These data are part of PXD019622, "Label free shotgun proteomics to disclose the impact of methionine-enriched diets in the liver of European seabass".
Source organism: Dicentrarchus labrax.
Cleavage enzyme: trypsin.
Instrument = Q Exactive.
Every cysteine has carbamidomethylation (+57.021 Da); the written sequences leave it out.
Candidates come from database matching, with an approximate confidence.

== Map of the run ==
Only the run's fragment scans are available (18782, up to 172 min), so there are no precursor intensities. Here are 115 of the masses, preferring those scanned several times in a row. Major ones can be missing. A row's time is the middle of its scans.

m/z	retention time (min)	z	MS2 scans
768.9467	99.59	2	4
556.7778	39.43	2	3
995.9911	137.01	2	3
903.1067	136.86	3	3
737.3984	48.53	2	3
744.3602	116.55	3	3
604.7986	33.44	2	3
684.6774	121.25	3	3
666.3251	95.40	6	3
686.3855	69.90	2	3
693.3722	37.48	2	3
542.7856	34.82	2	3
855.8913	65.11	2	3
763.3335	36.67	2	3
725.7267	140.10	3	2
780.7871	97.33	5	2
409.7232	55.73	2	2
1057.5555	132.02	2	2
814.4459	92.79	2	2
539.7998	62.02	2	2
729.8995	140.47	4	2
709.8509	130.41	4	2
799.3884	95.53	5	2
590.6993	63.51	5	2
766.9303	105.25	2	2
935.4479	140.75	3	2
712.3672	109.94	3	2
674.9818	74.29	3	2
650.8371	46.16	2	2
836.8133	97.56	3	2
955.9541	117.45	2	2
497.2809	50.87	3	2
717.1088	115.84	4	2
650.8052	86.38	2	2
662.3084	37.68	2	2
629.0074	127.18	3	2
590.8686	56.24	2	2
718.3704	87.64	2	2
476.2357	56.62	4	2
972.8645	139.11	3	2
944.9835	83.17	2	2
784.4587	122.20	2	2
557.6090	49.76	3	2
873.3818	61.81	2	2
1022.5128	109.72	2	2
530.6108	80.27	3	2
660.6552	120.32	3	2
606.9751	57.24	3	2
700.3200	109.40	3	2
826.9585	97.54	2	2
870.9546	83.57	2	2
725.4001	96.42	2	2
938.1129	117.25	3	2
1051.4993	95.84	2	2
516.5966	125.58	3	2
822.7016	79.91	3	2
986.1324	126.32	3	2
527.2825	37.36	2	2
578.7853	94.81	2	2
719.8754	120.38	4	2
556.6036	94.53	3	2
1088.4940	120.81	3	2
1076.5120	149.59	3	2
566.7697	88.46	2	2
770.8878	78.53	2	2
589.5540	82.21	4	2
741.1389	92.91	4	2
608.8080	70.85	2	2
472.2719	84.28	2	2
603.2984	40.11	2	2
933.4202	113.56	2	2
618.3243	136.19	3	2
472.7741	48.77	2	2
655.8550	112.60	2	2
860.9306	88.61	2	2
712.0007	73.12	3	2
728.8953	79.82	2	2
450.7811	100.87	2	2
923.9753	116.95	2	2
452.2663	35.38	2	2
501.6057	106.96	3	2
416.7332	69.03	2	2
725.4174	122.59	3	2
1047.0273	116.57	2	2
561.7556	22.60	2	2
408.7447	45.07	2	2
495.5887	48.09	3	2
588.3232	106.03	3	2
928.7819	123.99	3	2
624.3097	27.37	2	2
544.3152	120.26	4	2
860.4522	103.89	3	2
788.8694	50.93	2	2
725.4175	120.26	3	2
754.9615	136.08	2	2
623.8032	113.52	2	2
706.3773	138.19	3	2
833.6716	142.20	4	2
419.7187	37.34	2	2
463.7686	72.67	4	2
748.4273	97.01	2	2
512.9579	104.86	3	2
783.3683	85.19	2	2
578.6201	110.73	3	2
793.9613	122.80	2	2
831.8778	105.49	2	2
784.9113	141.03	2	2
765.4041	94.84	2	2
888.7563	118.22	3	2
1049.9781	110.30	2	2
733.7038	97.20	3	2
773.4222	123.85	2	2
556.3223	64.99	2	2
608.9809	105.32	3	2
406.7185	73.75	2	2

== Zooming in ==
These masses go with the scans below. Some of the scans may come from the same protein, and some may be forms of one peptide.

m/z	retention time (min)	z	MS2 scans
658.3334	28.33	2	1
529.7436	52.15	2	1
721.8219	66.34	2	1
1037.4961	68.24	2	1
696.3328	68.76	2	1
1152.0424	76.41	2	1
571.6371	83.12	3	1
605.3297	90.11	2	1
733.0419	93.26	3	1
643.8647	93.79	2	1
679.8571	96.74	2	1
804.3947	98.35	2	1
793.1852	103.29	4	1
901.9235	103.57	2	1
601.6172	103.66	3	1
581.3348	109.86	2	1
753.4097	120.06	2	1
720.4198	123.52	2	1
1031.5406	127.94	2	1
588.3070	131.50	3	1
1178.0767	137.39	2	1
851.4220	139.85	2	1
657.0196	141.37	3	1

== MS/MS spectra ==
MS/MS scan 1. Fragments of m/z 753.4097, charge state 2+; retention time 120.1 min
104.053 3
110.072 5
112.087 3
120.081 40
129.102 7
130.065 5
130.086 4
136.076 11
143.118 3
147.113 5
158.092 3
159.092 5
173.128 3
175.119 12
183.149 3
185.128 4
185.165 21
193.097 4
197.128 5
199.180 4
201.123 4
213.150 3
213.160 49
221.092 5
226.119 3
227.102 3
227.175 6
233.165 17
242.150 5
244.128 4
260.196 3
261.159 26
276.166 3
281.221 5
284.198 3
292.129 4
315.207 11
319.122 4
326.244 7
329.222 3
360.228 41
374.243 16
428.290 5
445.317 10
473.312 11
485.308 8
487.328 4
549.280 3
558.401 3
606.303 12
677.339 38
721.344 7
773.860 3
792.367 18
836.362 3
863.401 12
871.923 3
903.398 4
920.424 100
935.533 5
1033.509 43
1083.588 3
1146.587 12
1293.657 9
Ranked matches:
1. VLFLLGADAGCITR | confident
Ion assignments:
ion	m/z
immonium R-NH3	112.087
immonium F	120.081
y1-NH3	158.092
y1	175.119
a2	185.165
int. LL-CO	199.180
b2	213.160
int. LL	227.175
int. LF-CO	233.165
int. LGA	242.150
int. LF	261.159
y2	276.166
int. LLG	284.198
b3	360.228
int. LFL	374.243
a4	445.317
b4	473.312
int. LFLL	487.328
y4	549.280
y5	606.303
y6	677.339
y7	792.367
y8	863.401
y9-NH3	903.398
y9	920.424
y10	1033.509
y11	1146.587
y12	1293.657

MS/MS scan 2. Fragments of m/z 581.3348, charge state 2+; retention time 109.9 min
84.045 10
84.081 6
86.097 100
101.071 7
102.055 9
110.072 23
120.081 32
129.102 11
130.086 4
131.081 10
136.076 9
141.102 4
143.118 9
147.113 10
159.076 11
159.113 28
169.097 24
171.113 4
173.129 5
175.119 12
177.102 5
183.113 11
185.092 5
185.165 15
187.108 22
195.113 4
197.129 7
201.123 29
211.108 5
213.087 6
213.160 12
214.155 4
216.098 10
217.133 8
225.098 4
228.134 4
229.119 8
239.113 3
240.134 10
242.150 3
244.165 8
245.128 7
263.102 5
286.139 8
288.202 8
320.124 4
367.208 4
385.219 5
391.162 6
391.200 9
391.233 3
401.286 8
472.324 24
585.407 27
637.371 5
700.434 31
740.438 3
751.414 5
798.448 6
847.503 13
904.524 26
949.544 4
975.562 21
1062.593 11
Ranked matches:
1. VSAGFDIALLR | confident
Ion assignments:
ion	m/z
immonium L/I	86.097
immonium F	120.081
int. SA-CO	131.081
int. SA	159.076
a2	159.113
b2-H2O	169.097
y1	175.119
b2	187.108
int. DI-CO	201.123
int. SAG	216.098
int. DI	229.119
b3-H2O	240.134
int. FD	263.102
y2	288.202
int. GFD	320.124
int. AGFD	391.162
y3	401.286
y4	472.324
y5	585.407
y6	700.434
y7	847.503
y8	904.524
y9	975.562
y10	1062.593

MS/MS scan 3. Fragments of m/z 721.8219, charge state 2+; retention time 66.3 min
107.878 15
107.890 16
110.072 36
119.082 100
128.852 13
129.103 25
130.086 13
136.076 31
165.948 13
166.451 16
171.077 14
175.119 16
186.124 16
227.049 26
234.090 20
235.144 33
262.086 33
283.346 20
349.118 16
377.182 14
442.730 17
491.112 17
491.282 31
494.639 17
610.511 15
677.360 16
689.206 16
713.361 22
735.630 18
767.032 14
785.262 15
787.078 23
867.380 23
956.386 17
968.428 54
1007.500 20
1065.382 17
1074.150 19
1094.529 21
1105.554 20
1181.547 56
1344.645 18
Ranked matches:
1. TCSSSGWWGSTVK | fairly confident
Ion assignments:
ion	m/z
y1-H2O	129.103
y1-NH3	130.086
a2	234.090
b2	262.086
b3	349.118
y5	491.282
y6	677.360
y9	1007.500
y10	1094.529
y11	1181.547

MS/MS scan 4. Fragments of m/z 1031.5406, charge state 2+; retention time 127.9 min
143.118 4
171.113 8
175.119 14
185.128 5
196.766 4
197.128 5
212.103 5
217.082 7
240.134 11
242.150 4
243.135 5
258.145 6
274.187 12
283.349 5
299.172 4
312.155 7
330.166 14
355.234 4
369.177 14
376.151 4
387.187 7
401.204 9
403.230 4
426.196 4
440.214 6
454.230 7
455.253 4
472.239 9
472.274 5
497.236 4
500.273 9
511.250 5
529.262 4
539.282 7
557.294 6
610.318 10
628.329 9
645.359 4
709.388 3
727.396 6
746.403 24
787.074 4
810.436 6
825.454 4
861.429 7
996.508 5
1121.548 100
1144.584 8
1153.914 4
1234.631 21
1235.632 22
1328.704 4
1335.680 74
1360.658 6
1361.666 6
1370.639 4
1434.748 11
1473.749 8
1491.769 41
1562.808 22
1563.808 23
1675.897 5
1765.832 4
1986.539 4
Ranked matches:
1. AVSELAGVTLPYDTLEEVR | confident
Ion assignments:
ion	m/z
a2	143.118
b2	171.113
y1	175.119
int. LA	185.128
int. SE	217.082
b3-H2O	240.134
int. LAG	242.150
int. EL	243.135
b3	258.145
y2	274.187
int. SEL-H2O	312.155
int. SEL	330.166
b4-H2O	369.177
int. PYD	376.151
b4	387.187
int. SELA	401.204
y3	403.230
a5	472.274
b5	500.273
b7-H2O	610.318
b7	628.329
y5	645.359
b8-H2O	709.388
b8	727.396
y6	746.403
b9-H2O	810.436
y7	861.429
y9	1121.548
y10	1234.631
y10 13C	1235.632
y11	1335.680
y12	1434.748
y13-H2O	1473.749
y13	1491.769
y14	1562.808
y14 13C	1563.808
y15	1675.897

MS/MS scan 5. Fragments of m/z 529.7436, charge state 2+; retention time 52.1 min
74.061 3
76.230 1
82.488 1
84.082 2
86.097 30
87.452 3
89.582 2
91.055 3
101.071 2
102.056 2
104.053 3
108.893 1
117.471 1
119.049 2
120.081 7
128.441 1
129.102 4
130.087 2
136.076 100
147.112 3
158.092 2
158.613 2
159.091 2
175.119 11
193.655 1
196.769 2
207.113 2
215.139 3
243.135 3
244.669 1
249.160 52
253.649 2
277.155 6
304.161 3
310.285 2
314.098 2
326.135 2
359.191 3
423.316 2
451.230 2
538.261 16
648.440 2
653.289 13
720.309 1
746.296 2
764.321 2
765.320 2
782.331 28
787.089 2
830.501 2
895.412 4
Ranked matches:
1. YLEDSFER | confident
Ion assignments:
ion	m/z
immonium L/I	86.097
immonium E	102.056
immonium F	120.081
immonium Y	136.076
y1-NH3	158.092
y1	175.119
int. LE-CO	215.139
int. LE	243.135
a2	249.160
b2	277.155
y2	304.161
y3	451.230
y4	538.261
y5	653.289
y6-H2O	764.321
y6	782.331
y7	895.412

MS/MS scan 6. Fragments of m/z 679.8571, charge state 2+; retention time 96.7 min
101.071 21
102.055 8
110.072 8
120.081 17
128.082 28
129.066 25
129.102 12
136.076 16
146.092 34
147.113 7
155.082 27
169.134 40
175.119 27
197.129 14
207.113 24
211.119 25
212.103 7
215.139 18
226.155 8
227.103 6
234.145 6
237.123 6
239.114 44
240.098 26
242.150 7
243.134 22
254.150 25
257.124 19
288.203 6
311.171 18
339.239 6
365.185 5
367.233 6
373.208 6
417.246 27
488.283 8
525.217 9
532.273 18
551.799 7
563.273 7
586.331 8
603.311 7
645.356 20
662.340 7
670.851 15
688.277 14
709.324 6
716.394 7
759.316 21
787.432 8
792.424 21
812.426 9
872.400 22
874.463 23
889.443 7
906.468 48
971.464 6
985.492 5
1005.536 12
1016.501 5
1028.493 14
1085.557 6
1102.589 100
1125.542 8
Ranked matches:
1. QQPVNFLDLER | confident
Ion assignments:
ion	m/z
a1	101.071
immonium E	102.055
immonium F	120.081
int. PV-CO	169.134
y1	175.119
int. PV	197.129
int. LE-CO	215.139
b2-H2O	239.114
b2-NH3	240.098
int. LE	243.134
b2	257.124
int. PVN	311.171
y3	417.246
y4	532.273
y9^2+	551.799
y5	645.356
precursor-H2O^2+	670.851
y6	792.424
y7-NH3	889.443
y7	906.468
y8	1005.536
y9-NH3	1085.557
y9	1102.589

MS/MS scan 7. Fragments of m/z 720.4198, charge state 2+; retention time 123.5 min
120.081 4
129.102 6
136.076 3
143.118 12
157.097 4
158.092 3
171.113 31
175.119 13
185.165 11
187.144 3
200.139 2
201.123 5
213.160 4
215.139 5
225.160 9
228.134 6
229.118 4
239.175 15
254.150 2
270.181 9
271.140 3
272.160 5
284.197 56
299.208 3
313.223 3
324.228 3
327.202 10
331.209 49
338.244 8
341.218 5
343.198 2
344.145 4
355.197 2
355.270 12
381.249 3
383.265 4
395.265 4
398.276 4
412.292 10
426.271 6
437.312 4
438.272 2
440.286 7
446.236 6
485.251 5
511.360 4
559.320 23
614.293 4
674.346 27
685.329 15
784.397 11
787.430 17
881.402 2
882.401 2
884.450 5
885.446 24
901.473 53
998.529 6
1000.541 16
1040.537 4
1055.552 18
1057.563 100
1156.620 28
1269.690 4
Ranked matches:
1. LAAIAVAERVAAER | fairly confident
Ion assignments:
ion	m/z
y1-NH3	158.092
y1	175.119
a5	412.292
b5	440.286
y4	446.236
y8-NH3	884.450
Another precursor seems to contribute: VALTGLTVAEYFR/2 at m/z 720.40, with b2 171.113, b3 284.197, y3 485.251, y4 614.293, y5 685.329, y6 784.397, y7 885.446, y8 998.529, y9 1055.552, y11 1269.690

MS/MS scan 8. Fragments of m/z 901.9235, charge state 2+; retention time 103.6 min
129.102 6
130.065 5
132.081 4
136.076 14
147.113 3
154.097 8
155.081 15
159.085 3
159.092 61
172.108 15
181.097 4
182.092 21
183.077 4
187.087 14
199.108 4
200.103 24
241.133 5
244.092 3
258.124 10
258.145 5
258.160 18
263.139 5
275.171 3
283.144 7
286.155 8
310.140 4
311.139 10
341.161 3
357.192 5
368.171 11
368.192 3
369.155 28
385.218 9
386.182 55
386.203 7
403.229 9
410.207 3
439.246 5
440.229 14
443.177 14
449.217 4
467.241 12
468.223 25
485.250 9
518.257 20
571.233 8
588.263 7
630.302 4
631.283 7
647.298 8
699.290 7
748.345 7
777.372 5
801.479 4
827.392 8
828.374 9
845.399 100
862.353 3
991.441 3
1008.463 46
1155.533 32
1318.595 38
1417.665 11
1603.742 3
Ranked matches:
1. QAWVYFYPTEDQQK | confident
Ion assignments:
ion	m/z
y1-H2O	129.102
immonium Y	136.076
y1	147.113
immonium W	159.092
a2	172.108
int. PT-H2O	181.097
b2-H2O	182.092
b2-NH3	183.077
int. PT	199.108
b2	200.103
int. DQ	244.092
int. AW	258.124
y2-NH3	258.145
int. WV-CO	258.160
int. VY	263.139
y2	275.171
int. YF-CO	283.144
int. WV	286.155
int. YF	311.139
int. AWV	357.192
b3-H2O	368.171
b3-NH3	369.155
y3-H2O	385.218
b3	386.182
y3-NH3	386.203
y3	403.229
int. VYF	410.207
int. PTED	443.177
int. WVY	449.217
b4-H2O	467.241
b4-NH3	468.223
b4	485.250
y4	518.257
int. PTEDQ	571.233
b5-H2O	630.302
b5-NH3	631.283
y5	647.298
int. PTEDQQ	699.290
y6	748.345
b6-H2O	777.372
y7-H2O	827.392
y7-NH3	828.374
y7	845.399
y8-NH3	991.441
y8	1008.463
y9	1155.533
y10	1318.595
y11	1417.665
y12	1603.742

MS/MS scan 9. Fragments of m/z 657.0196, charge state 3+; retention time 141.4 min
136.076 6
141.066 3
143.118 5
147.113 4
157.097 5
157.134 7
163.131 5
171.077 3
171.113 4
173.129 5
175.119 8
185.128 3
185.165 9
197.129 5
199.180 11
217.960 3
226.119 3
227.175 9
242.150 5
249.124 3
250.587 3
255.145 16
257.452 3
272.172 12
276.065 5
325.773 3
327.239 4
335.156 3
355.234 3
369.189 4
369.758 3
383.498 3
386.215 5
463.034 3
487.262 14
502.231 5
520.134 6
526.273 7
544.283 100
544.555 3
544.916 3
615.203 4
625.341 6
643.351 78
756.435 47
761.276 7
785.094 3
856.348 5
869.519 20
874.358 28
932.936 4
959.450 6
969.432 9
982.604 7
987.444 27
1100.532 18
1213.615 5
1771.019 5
Ranked matches:
1. IAGIEDCDLLLLVGTNPR | confident
Ion assignments:
ion	m/z
int. GI-CO	143.118
int. VG	157.097
a2	157.134
int. GI	171.113
y1	175.119
b2	185.128
int. LL-CO	199.180
int. LL	227.175
b3	242.150
y2-NH3	255.145
y2	272.172
int. DC	276.065
a4	327.239
b4	355.234
y3-NH3	369.189
y3	386.215
y4	487.262
int. CDLL	502.231
int. EDCD	520.134
y5-H2O	526.273
y5	544.283
y6-H2O	625.341
y6	643.351
y7	756.435
b8-H2O	856.348
y8	869.519
b8	874.358
a9	959.450
b9-H2O	969.432
y9	982.604
b9	987.444
b10	1100.532
b11	1213.615

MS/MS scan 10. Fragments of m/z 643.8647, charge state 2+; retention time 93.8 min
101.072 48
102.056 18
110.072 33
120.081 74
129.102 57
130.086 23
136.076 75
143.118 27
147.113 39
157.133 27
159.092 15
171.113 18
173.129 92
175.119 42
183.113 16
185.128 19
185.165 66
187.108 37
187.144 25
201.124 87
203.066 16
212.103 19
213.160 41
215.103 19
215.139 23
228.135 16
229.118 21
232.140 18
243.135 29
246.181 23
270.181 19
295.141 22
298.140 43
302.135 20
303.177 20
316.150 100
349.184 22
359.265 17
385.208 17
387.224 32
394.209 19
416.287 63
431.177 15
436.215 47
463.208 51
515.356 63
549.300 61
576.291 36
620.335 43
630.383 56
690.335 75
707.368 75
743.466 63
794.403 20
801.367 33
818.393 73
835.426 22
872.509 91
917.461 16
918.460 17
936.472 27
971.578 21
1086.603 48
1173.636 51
Ranked matches:
1. ISDVELDVGLVK | confident
Ion assignments:
ion	m/z
immonium E	102.056
y1-H2O	129.102
y1-NH3	130.086
y1	147.113
a2	173.129
b2-H2O	183.113
b2	201.124
y2	246.181
int. VGL	270.181
b3-H2O	298.140
int. SDV	302.135
b3	316.150
y3	359.265
int. LDVG	385.208
y4	416.287
int. SDVE	431.177
y5	515.356
y6	630.383
y7	743.466
y8	872.509
y9	971.578
y10	1086.603
y11	1173.636

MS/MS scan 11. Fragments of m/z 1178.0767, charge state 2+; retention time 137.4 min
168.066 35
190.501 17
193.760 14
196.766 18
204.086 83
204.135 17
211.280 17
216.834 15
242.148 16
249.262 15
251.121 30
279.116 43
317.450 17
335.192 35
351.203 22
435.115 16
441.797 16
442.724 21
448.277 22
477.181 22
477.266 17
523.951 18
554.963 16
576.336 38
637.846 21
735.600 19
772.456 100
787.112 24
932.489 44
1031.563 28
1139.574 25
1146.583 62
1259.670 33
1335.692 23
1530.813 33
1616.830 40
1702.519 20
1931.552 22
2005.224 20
Ranked matches:
1. MFMSELSGNVIDVCPVGALTSK | fairly confident
Ion assignments:
ion	m/z
a2	251.121
b2	279.116
y3	335.192
y4	448.277
y6	576.336
y8	772.456
y9	932.489
y10	1031.563
y11	1146.583
y12	1259.670
y16	1616.830

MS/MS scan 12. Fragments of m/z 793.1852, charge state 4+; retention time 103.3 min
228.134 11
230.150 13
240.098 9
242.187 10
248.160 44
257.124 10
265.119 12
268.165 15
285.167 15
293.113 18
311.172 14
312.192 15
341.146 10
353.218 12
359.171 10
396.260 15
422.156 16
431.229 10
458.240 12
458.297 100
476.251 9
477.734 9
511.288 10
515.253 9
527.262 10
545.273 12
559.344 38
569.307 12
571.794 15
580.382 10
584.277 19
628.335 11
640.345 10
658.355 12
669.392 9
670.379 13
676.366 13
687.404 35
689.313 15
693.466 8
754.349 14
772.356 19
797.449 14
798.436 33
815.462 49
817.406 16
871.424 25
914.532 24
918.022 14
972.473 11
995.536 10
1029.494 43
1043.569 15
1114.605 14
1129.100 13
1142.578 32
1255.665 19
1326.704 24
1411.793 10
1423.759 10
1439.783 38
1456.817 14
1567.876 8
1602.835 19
Ranked matches:
1. QRPSDTSVTGILALKPAVYEEVQQTPITK | confident
Ion assignments:
ion	m/z
int. VQ	228.134
y2-H2O	230.150
int. LK	242.187
y2	248.160
int. QQ	257.124
int. YE-CO	265.119
int. PAV	268.165
b2	285.167
int. YE	293.113
int. TPI	312.192
int. KPAV	396.260
int. YEE	422.156
int. PAVY	431.229
y4	458.297
b9-H2O^2+	477.734
b10^2+	515.253
y5	559.344
b11^2+	571.794
b5	584.277
b12^2+	628.335
y6-H2O	669.392
y6-NH3	670.379
y6	687.404
int. PAVYEE	689.313
b7-H2O	754.349
b7	772.356
y7-H2O	797.449
y7-NH3	798.436
y7	815.462
b8	871.424
y8	914.532
b18^2+	918.022
b9	972.473
b10	1029.494
y9	1043.569
b11	1142.578
b12	1255.665
b13	1326.704
a14	1411.793
b14	1439.783
b15	1567.876
y14	1602.835

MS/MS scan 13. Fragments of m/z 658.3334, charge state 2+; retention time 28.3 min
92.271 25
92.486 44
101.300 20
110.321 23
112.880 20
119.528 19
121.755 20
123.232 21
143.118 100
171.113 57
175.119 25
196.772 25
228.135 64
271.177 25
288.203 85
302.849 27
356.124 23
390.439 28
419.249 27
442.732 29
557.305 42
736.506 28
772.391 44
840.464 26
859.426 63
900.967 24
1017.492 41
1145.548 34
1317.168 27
Ranked matches:
1. AVGASASSQGPDLR | confident
Ion assignments:
ion	m/z
a2	143.118
b2	171.113
y1	175.119
b3	228.135
y2-NH3	271.177
y2	288.203
y5	557.305
y7	772.391
y8	859.426
y10	1017.492
y12	1145.548

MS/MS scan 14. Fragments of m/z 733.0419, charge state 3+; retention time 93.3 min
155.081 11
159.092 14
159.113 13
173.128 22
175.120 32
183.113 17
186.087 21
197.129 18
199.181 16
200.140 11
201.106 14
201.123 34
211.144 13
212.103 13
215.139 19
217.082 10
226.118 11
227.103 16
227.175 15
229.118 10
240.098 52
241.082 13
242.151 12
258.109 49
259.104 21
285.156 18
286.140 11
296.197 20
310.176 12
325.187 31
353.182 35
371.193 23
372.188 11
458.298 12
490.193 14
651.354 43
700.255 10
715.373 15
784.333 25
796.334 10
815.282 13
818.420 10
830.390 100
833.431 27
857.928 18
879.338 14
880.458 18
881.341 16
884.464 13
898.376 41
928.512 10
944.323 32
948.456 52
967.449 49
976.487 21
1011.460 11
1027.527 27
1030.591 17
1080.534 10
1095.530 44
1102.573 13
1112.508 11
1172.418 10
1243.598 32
Ranked matches:
1. EQIISVGQVYIHPGWNSNR | fairly confident
Ion assignments:
ion	m/z
immonium W	159.092
y1	175.120
b2-H2O	240.098
b2-NH3	241.082
b2	258.109
int. VGQ	285.156
b3-H2O	353.182
b3	371.193
int. SVGQ	372.188
y7	830.390
y8	967.449
y9	1080.534
y10	1243.598
Another precursor seems to contribute: MGHNEMDEPMFTQPLMYK/3 at m/z 733.65, with y2 310.176, y5 651.354, b6 700.255, b7 815.282, y7 880.458, b8 944.323, y8 1027.527, b10 1172.418

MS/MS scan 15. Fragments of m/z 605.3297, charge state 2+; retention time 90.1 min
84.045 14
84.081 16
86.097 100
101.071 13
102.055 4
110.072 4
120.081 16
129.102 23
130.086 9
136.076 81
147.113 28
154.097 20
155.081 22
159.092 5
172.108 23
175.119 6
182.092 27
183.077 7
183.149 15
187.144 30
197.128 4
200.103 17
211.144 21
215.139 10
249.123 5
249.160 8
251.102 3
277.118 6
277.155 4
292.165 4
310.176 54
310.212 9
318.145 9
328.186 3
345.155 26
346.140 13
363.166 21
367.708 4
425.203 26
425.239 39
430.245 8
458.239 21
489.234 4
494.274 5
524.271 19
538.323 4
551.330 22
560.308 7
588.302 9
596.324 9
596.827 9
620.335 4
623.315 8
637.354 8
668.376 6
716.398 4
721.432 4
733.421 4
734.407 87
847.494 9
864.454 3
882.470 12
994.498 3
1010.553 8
Ranked matches:
1. QAYLPLVDYK | confident
Ion assignments:
ion	m/z
immonium Q-NH3	84.045
immonium K-NH3	84.081
immonium L/I	86.097
a1	101.071
y1-H2O	129.102
y1-NH3	130.086
immonium Y	136.076
y1	147.113
a2	172.108
b2-H2O	182.092
b2-NH3	183.077
int. LP-CO	183.149
b2	200.103
int. LP	211.144
int. YL-CO	249.160
int. YL	277.155
y2-H2O	292.165
y2	310.176
int. PLV	310.212
int. LVD	328.186
b3-H2O	345.155
b3-NH3	346.140
b3	363.166
y6^2+	367.708
y3	425.203
int. PLVD	425.239
b4-H2O	458.239
y4	524.271
int. PLVDY	588.302
precursor-H2O^2+	596.324
precursor-H2O^2+ 13C	596.827
y5	637.354
b6-H2O	668.376
y6-H2O	716.398
y6	734.407
y7	847.494
b8-H2O	882.470
y8	1010.553

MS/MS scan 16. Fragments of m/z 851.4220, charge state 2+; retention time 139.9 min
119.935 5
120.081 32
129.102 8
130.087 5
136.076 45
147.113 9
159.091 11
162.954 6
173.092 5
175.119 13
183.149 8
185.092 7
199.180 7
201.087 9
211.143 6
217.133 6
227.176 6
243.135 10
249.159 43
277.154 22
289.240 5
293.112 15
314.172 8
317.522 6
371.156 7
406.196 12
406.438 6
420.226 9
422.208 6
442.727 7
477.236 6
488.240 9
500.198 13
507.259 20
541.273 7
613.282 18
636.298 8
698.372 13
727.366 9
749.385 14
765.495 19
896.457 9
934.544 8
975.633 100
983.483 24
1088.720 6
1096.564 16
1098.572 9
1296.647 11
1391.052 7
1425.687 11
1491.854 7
Ranked matches:
1. IYEAELSFLESCLK | confident
Ion assignments:
ion	m/z
immonium F	120.081
y1-H2O	129.102
y1-NH3	130.087
immonium Y	136.076
y1	147.113
int. EA-CO	173.092
int. EA	201.087
int. EL	243.135
a2	249.159
b2	277.154
int. YE	293.112
int. AEL	314.172
b3	406.196
y3	420.226
b4	477.236
y4	507.259
y5	636.298
y6	749.385
y7	896.457
y8	983.483
y9	1096.564
y11	1296.647
y12	1425.687

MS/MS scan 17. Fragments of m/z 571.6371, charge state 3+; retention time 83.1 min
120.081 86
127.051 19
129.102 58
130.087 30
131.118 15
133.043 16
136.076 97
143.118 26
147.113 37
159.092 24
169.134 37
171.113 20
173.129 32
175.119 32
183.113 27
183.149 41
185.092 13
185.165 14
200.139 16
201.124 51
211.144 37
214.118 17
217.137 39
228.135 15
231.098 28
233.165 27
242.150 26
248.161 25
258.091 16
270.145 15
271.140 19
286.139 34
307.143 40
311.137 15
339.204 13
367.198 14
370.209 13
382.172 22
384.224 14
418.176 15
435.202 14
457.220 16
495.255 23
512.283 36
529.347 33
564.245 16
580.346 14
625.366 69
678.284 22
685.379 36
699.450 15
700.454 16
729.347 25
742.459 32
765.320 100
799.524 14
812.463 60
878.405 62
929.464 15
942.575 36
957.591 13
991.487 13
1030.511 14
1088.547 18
Ranked matches:
1. LQQAALPLLSNEQCK | confident
Ion assignments:
ion	m/z
y1-H2O	129.102
y1-NH3	130.087
immonium C(cam)	133.043
y1	147.113
b2	242.150
int. QAA	271.140
y2	307.143
b3	370.209
int. QAAL	384.224
y3-NH3	418.176
y3	435.202
b5-NH3	495.255
b5	512.283
y4	564.245
b6	625.366
y5	678.284
y6	765.320
y7	878.405
y8	991.487
y9	1088.547

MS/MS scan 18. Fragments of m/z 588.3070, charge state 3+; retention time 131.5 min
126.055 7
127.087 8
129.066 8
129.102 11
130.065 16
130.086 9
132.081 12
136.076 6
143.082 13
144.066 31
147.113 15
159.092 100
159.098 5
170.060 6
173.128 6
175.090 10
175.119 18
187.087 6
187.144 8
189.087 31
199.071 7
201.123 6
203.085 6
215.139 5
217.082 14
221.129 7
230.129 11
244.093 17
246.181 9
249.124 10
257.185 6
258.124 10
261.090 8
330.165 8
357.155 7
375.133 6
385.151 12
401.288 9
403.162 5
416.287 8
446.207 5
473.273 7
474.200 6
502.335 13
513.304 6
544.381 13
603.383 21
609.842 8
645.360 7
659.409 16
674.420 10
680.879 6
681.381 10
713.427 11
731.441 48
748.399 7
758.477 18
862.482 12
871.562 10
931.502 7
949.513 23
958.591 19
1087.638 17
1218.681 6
Ranked matches:
1. DTWAAMESLVDKGLVK | confident
Ion assignments:
ion	m/z
y1-H2O	129.102
y1-NH3	130.086
int. AA	143.082
y1	147.113
immonium W	159.092
int. SL-CO	173.128
int. AM-CO	175.090
a2	189.087
b2-H2O	199.071
int. SL	201.123
int. AM	203.085
b2	217.082
int. WA-CO	230.129
y2	246.181
int. WA	258.124
int. ME	261.090
int. ESL	330.165
b3-H2O	385.151
b3	403.162
y4	416.287
a4	446.207
b4	474.200
y5	544.381
y11^2+	609.842
y12^2+	645.360
y6	659.409
y13^2+	680.879
y13^2+ 13C	681.381
y7	758.477
y8	871.562
y9	958.591
y10	1087.638
y11	1218.681

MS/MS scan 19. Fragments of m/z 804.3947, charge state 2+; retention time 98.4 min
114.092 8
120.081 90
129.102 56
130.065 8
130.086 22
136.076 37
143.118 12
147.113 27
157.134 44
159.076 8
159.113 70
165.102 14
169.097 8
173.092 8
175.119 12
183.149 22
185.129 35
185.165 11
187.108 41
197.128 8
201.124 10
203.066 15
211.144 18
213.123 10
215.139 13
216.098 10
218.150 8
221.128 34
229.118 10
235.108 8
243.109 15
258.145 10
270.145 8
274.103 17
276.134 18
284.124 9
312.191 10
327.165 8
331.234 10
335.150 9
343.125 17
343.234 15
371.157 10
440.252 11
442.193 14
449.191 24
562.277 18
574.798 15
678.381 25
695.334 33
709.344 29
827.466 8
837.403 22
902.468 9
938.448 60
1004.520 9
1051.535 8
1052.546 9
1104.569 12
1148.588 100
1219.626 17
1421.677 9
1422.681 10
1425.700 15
Ranked matches:
1. SVSDAPITQFINCR | confident
Ion assignments:
ion	m/z
immonium F	120.081
a2	159.113
b2-H2O	169.097
y1	175.119
int. PI-CO	183.149
b2	187.108
int. IT-H2O	197.128
int. SD	203.066
int. PI	211.144
int. IT	215.139
int. SDA	274.103
int. QF	276.134
int. DAP	284.124
int. PIT	312.191
y2	335.150
b4-H2O	371.157
int. PITQ	440.252
b5-H2O	442.193
y3	449.191
y4	562.277
y9^2+	574.798
y5	709.344
y6	837.403
y7	938.448
y8	1051.535
y8 13C	1052.546
y9	1148.588
y10	1219.626
y12	1421.677
y12 13C	1422.681

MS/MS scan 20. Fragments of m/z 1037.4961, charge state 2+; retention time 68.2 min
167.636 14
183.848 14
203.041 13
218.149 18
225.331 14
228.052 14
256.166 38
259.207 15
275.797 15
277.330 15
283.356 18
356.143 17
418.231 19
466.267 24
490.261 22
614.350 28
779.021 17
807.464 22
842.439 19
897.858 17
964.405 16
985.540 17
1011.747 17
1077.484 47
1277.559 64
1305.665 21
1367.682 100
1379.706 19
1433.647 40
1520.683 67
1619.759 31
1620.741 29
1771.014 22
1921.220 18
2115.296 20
Ranked matches:
1. VDSGGYQPEGLENNPVAEAK | fairly confident
Ion assignments:
ion	m/z
y2	218.149
y4	418.231
y6	614.350
y8	842.439
y13	1367.682
Another precursor seems to contribute: AAIAQVSGVAEGNVSDDDVTR/2 at m/z 1037.51, with b3 256.166, y4 490.261, y10 1077.484, y12 1277.559, y14 1433.647, y15 1520.683, y16 1619.759

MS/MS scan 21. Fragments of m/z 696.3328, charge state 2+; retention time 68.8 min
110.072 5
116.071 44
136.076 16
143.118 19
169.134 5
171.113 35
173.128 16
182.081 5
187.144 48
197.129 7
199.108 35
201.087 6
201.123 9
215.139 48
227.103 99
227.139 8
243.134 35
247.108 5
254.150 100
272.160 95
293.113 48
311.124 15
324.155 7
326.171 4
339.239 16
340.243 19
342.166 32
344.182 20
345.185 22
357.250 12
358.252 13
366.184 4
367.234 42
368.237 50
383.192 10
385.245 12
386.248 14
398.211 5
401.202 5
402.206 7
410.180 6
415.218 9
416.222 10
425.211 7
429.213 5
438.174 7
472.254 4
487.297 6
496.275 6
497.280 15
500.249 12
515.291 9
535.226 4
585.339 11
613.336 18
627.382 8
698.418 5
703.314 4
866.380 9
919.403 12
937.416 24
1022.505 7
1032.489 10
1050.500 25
Ranked matches:
1. EGNHPPAYALPEP | confident
Ion assignments:
ion	m/z
immonium H	110.072
y1	116.071
immonium Y	136.076
y2-H2O	227.103
y3-H2O	324.155
y3	342.166
a4	410.180
int. PPAY	429.213
b4	438.174
int. PPAYA	500.249
b5	535.226
int. PPAYAL	613.336
b7	703.314
b8	866.380
b9-H2O	919.403
b9	937.416
a10	1022.505
b10-H2O	1032.489
b10	1050.500

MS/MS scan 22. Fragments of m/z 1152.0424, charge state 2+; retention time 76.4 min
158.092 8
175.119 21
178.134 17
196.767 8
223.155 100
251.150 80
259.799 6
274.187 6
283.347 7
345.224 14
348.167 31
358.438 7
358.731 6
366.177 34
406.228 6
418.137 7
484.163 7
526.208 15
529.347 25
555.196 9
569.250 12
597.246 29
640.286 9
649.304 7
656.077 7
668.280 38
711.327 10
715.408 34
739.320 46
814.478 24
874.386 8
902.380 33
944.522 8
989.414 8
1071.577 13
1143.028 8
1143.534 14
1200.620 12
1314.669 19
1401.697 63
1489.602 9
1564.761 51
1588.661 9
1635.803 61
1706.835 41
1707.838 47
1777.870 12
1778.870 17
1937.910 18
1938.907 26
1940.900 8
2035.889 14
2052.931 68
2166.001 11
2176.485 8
Ranked matches:
1. HIDCAAAYSNEQEVGEALAVR | confident
Ion assignments:
ion	m/z
y1-NH3	158.092
y1	175.119
a2	223.155
b2	251.150
y2	274.187
y3	345.224
b3-H2O	348.167
b3	366.177
int. DCAA	418.137
b4	526.208
y5	529.347
a5	569.250
b5	597.246
a6	640.286
b6	668.280
a7	711.327
y7	715.408
b7	739.320
y8	814.478
a8	874.386
b8	902.380
b9	989.414
y10	1071.577
precursor-H2O^2+	1143.028
precursor-NH3^2+	1143.534
y11	1200.620
y12	1314.669
y13	1401.697
b13	1489.602
y14	1564.761
b14	1588.661
y15	1635.803
y16	1706.835
y16 13C	1707.838
y17	1777.870
y17 13C	1778.870
y18	1937.910
y18 13C	1938.907
y19-NH3	2035.889
y19	2052.931
y20	2166.001

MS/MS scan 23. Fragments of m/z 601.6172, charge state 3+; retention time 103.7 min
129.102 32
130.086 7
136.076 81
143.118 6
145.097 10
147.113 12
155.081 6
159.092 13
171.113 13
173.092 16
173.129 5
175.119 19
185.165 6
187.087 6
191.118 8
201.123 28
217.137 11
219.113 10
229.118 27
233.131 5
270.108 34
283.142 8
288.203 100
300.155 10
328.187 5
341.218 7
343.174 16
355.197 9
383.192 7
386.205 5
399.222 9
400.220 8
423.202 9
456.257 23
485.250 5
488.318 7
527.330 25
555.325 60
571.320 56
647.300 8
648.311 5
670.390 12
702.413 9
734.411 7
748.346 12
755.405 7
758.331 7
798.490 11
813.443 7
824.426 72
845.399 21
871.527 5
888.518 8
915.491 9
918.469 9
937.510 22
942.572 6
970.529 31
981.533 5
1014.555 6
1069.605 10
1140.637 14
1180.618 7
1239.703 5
The same neutral mass as scan 8, at another charge and at about the same time. Shared peaks include that scan's b4, y1, y5, y6 and y7.
Ranked matches:
1. QAWVYFYPTEDQQK | fairly confident
Ion assignments:
ion	m/z
y1-H2O	129.102
y1-NH3	130.086
immonium Y	136.076
y1	147.113
immonium W	159.092
y3-NH3	386.205
y7^2+	423.202
b4	485.250
y5	647.300
b5	648.311
y6	748.346
y7	845.399
Another precursor seems to contribute: ARDIVPGDIVEVAVGDKVPADIR/4 at m/z 601.83, with y1 175.119, y2 288.203, b3 343.174, b4 456.257, b5 555.325, y5 571.320, y6 670.390, b8 824.426, b9 937.510, y9 970.529, y10 1069.605, y11 1140.637, y12 1239.703

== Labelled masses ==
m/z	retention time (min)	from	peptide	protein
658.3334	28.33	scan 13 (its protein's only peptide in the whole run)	AVGASASSQGPDLR	pdpk1b (rests on one peptide)
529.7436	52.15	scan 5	YLEDSFER	pancreatic elastase (A0A8C4H7H0)
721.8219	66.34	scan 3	TCSSSGWWGSTVK	pancreatic elastase (A0A8C4H7H0)
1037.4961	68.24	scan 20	VDSGGYQPEGLENNPVAEAK	EMILIN-1 (A0A8C4HRE7)
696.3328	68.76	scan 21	EGNHPPAYALPEP	arg1
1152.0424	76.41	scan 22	HIDCAAAYSNEQEVGEALAVR	akr1a1a
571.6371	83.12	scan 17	LQQAALPLLSNEQCK	chymotrypsin (A0A8C4HM90)
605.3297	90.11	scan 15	QAYLPLVDYK	pancreatic elastase (A0A8C4H7H0)
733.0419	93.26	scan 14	EQIISVGQVYIHPGWNSNR	pancreatic elastase (A0A8C4H7H0)
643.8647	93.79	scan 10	ISDVELDVGLVK	EMILIN-1 (A0A8C4HRE7)
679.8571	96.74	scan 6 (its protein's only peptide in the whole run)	QQPVNFLDLER	arsa (rests on one peptide)
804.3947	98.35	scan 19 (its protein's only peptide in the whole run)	SVSDAPITQFINCR	N-acetylglucosamine-6-phosphate deacetylase (A0A8C4I3K1) (rests on one peptide)
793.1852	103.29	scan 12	QRPSDTSVTGILALKPAVYEEVQQTPITK	Inter-alpha-trypsin inhibitor heavy chain 3b, tandem duplicate 1 (A0A8P4KPX1)
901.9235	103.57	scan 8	QAWVYFYPTEDQQK	Inter-alpha-trypsin inhibitor heavy chain 3b, tandem duplicate 1 (A0A8P4KPX1)
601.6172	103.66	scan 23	QAWVYFYPTEDQQK	Inter-alpha-trypsin inhibitor heavy chain 3b, tandem duplicate 1 (A0A8P4KPX1)
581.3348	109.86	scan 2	VSAGFDIALLR	pancreatic elastase (A0A8C4H7H0)
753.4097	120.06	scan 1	VLFLLGADAGCITR	NADH-ubiquinone oxidoreductase 75 kDa subunit, mitochondrial (A0A8C4P134)
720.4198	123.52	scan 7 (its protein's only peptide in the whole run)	LAAIAVAERVAAER	RNA helicase (A0A8C4IFF4) (rests on one peptide)
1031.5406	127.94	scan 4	AVSELAGVTLPYDTLEEVR	NADH-ubiquinone oxidoreductase 75 kDa subunit, mitochondrial (A0A8C4P134)
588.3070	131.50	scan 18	DTWAAMESLVDKGLVK	akr1a1a
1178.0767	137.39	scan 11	MFMSELSGNVIDVCPVGALTSK	NADH-ubiquinone oxidoreductase 75 kDa subunit, mitochondrial (A0A8C4P134)
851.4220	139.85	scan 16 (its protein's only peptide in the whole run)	IYEAELSFLESCLK	rabggta (rests on one peptide)
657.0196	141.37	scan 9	IAGIEDCDLLLLVGTNPR	NADH-ubiquinone oxidoreductase 75 kDa subunit, mitochondrial (A0A8C4P134)

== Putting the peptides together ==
- Scans 1, 4, 9 and 11: 4 peptides of NADH-ubiquinone oxidoreductase 75 kDa subunit, mitochondrial (A0A8C4P134). These scans cover residues 230-251, 408-425, 562-575 and 643-661 of its 745 residues.
- Scans 2, 3, 5, 14 and 15: 5 peptides of pancreatic elastase (LOC127372260, A0A8C4H7H0). These scans cover residues 24-31, 100-129 and 178-200 of its 268 residues.
- Scans 8, 12 and 23: 2 peptides of Inter-alpha-trypsin inhibitor heavy chain 3b, tandem duplicate 1 (LOC127372346, A0A8P4KPX1). These scans cover residues 204-217 and 842-870 of its 919 residues.
- Scans 10 and 20: 2 peptides of EMILIN-1 (LOC127351004, A0A8C4HRE7). These scans cover residues 462-473 and 1071-1090 of its 1139 residues.
- Scans 18 and 22: 2 peptides of alcohol dehydrogenase (NADP(+)) (akr1a1a, A0A8P4KB92). These scans cover residues 46-66 and 145-160 of its 328 residues.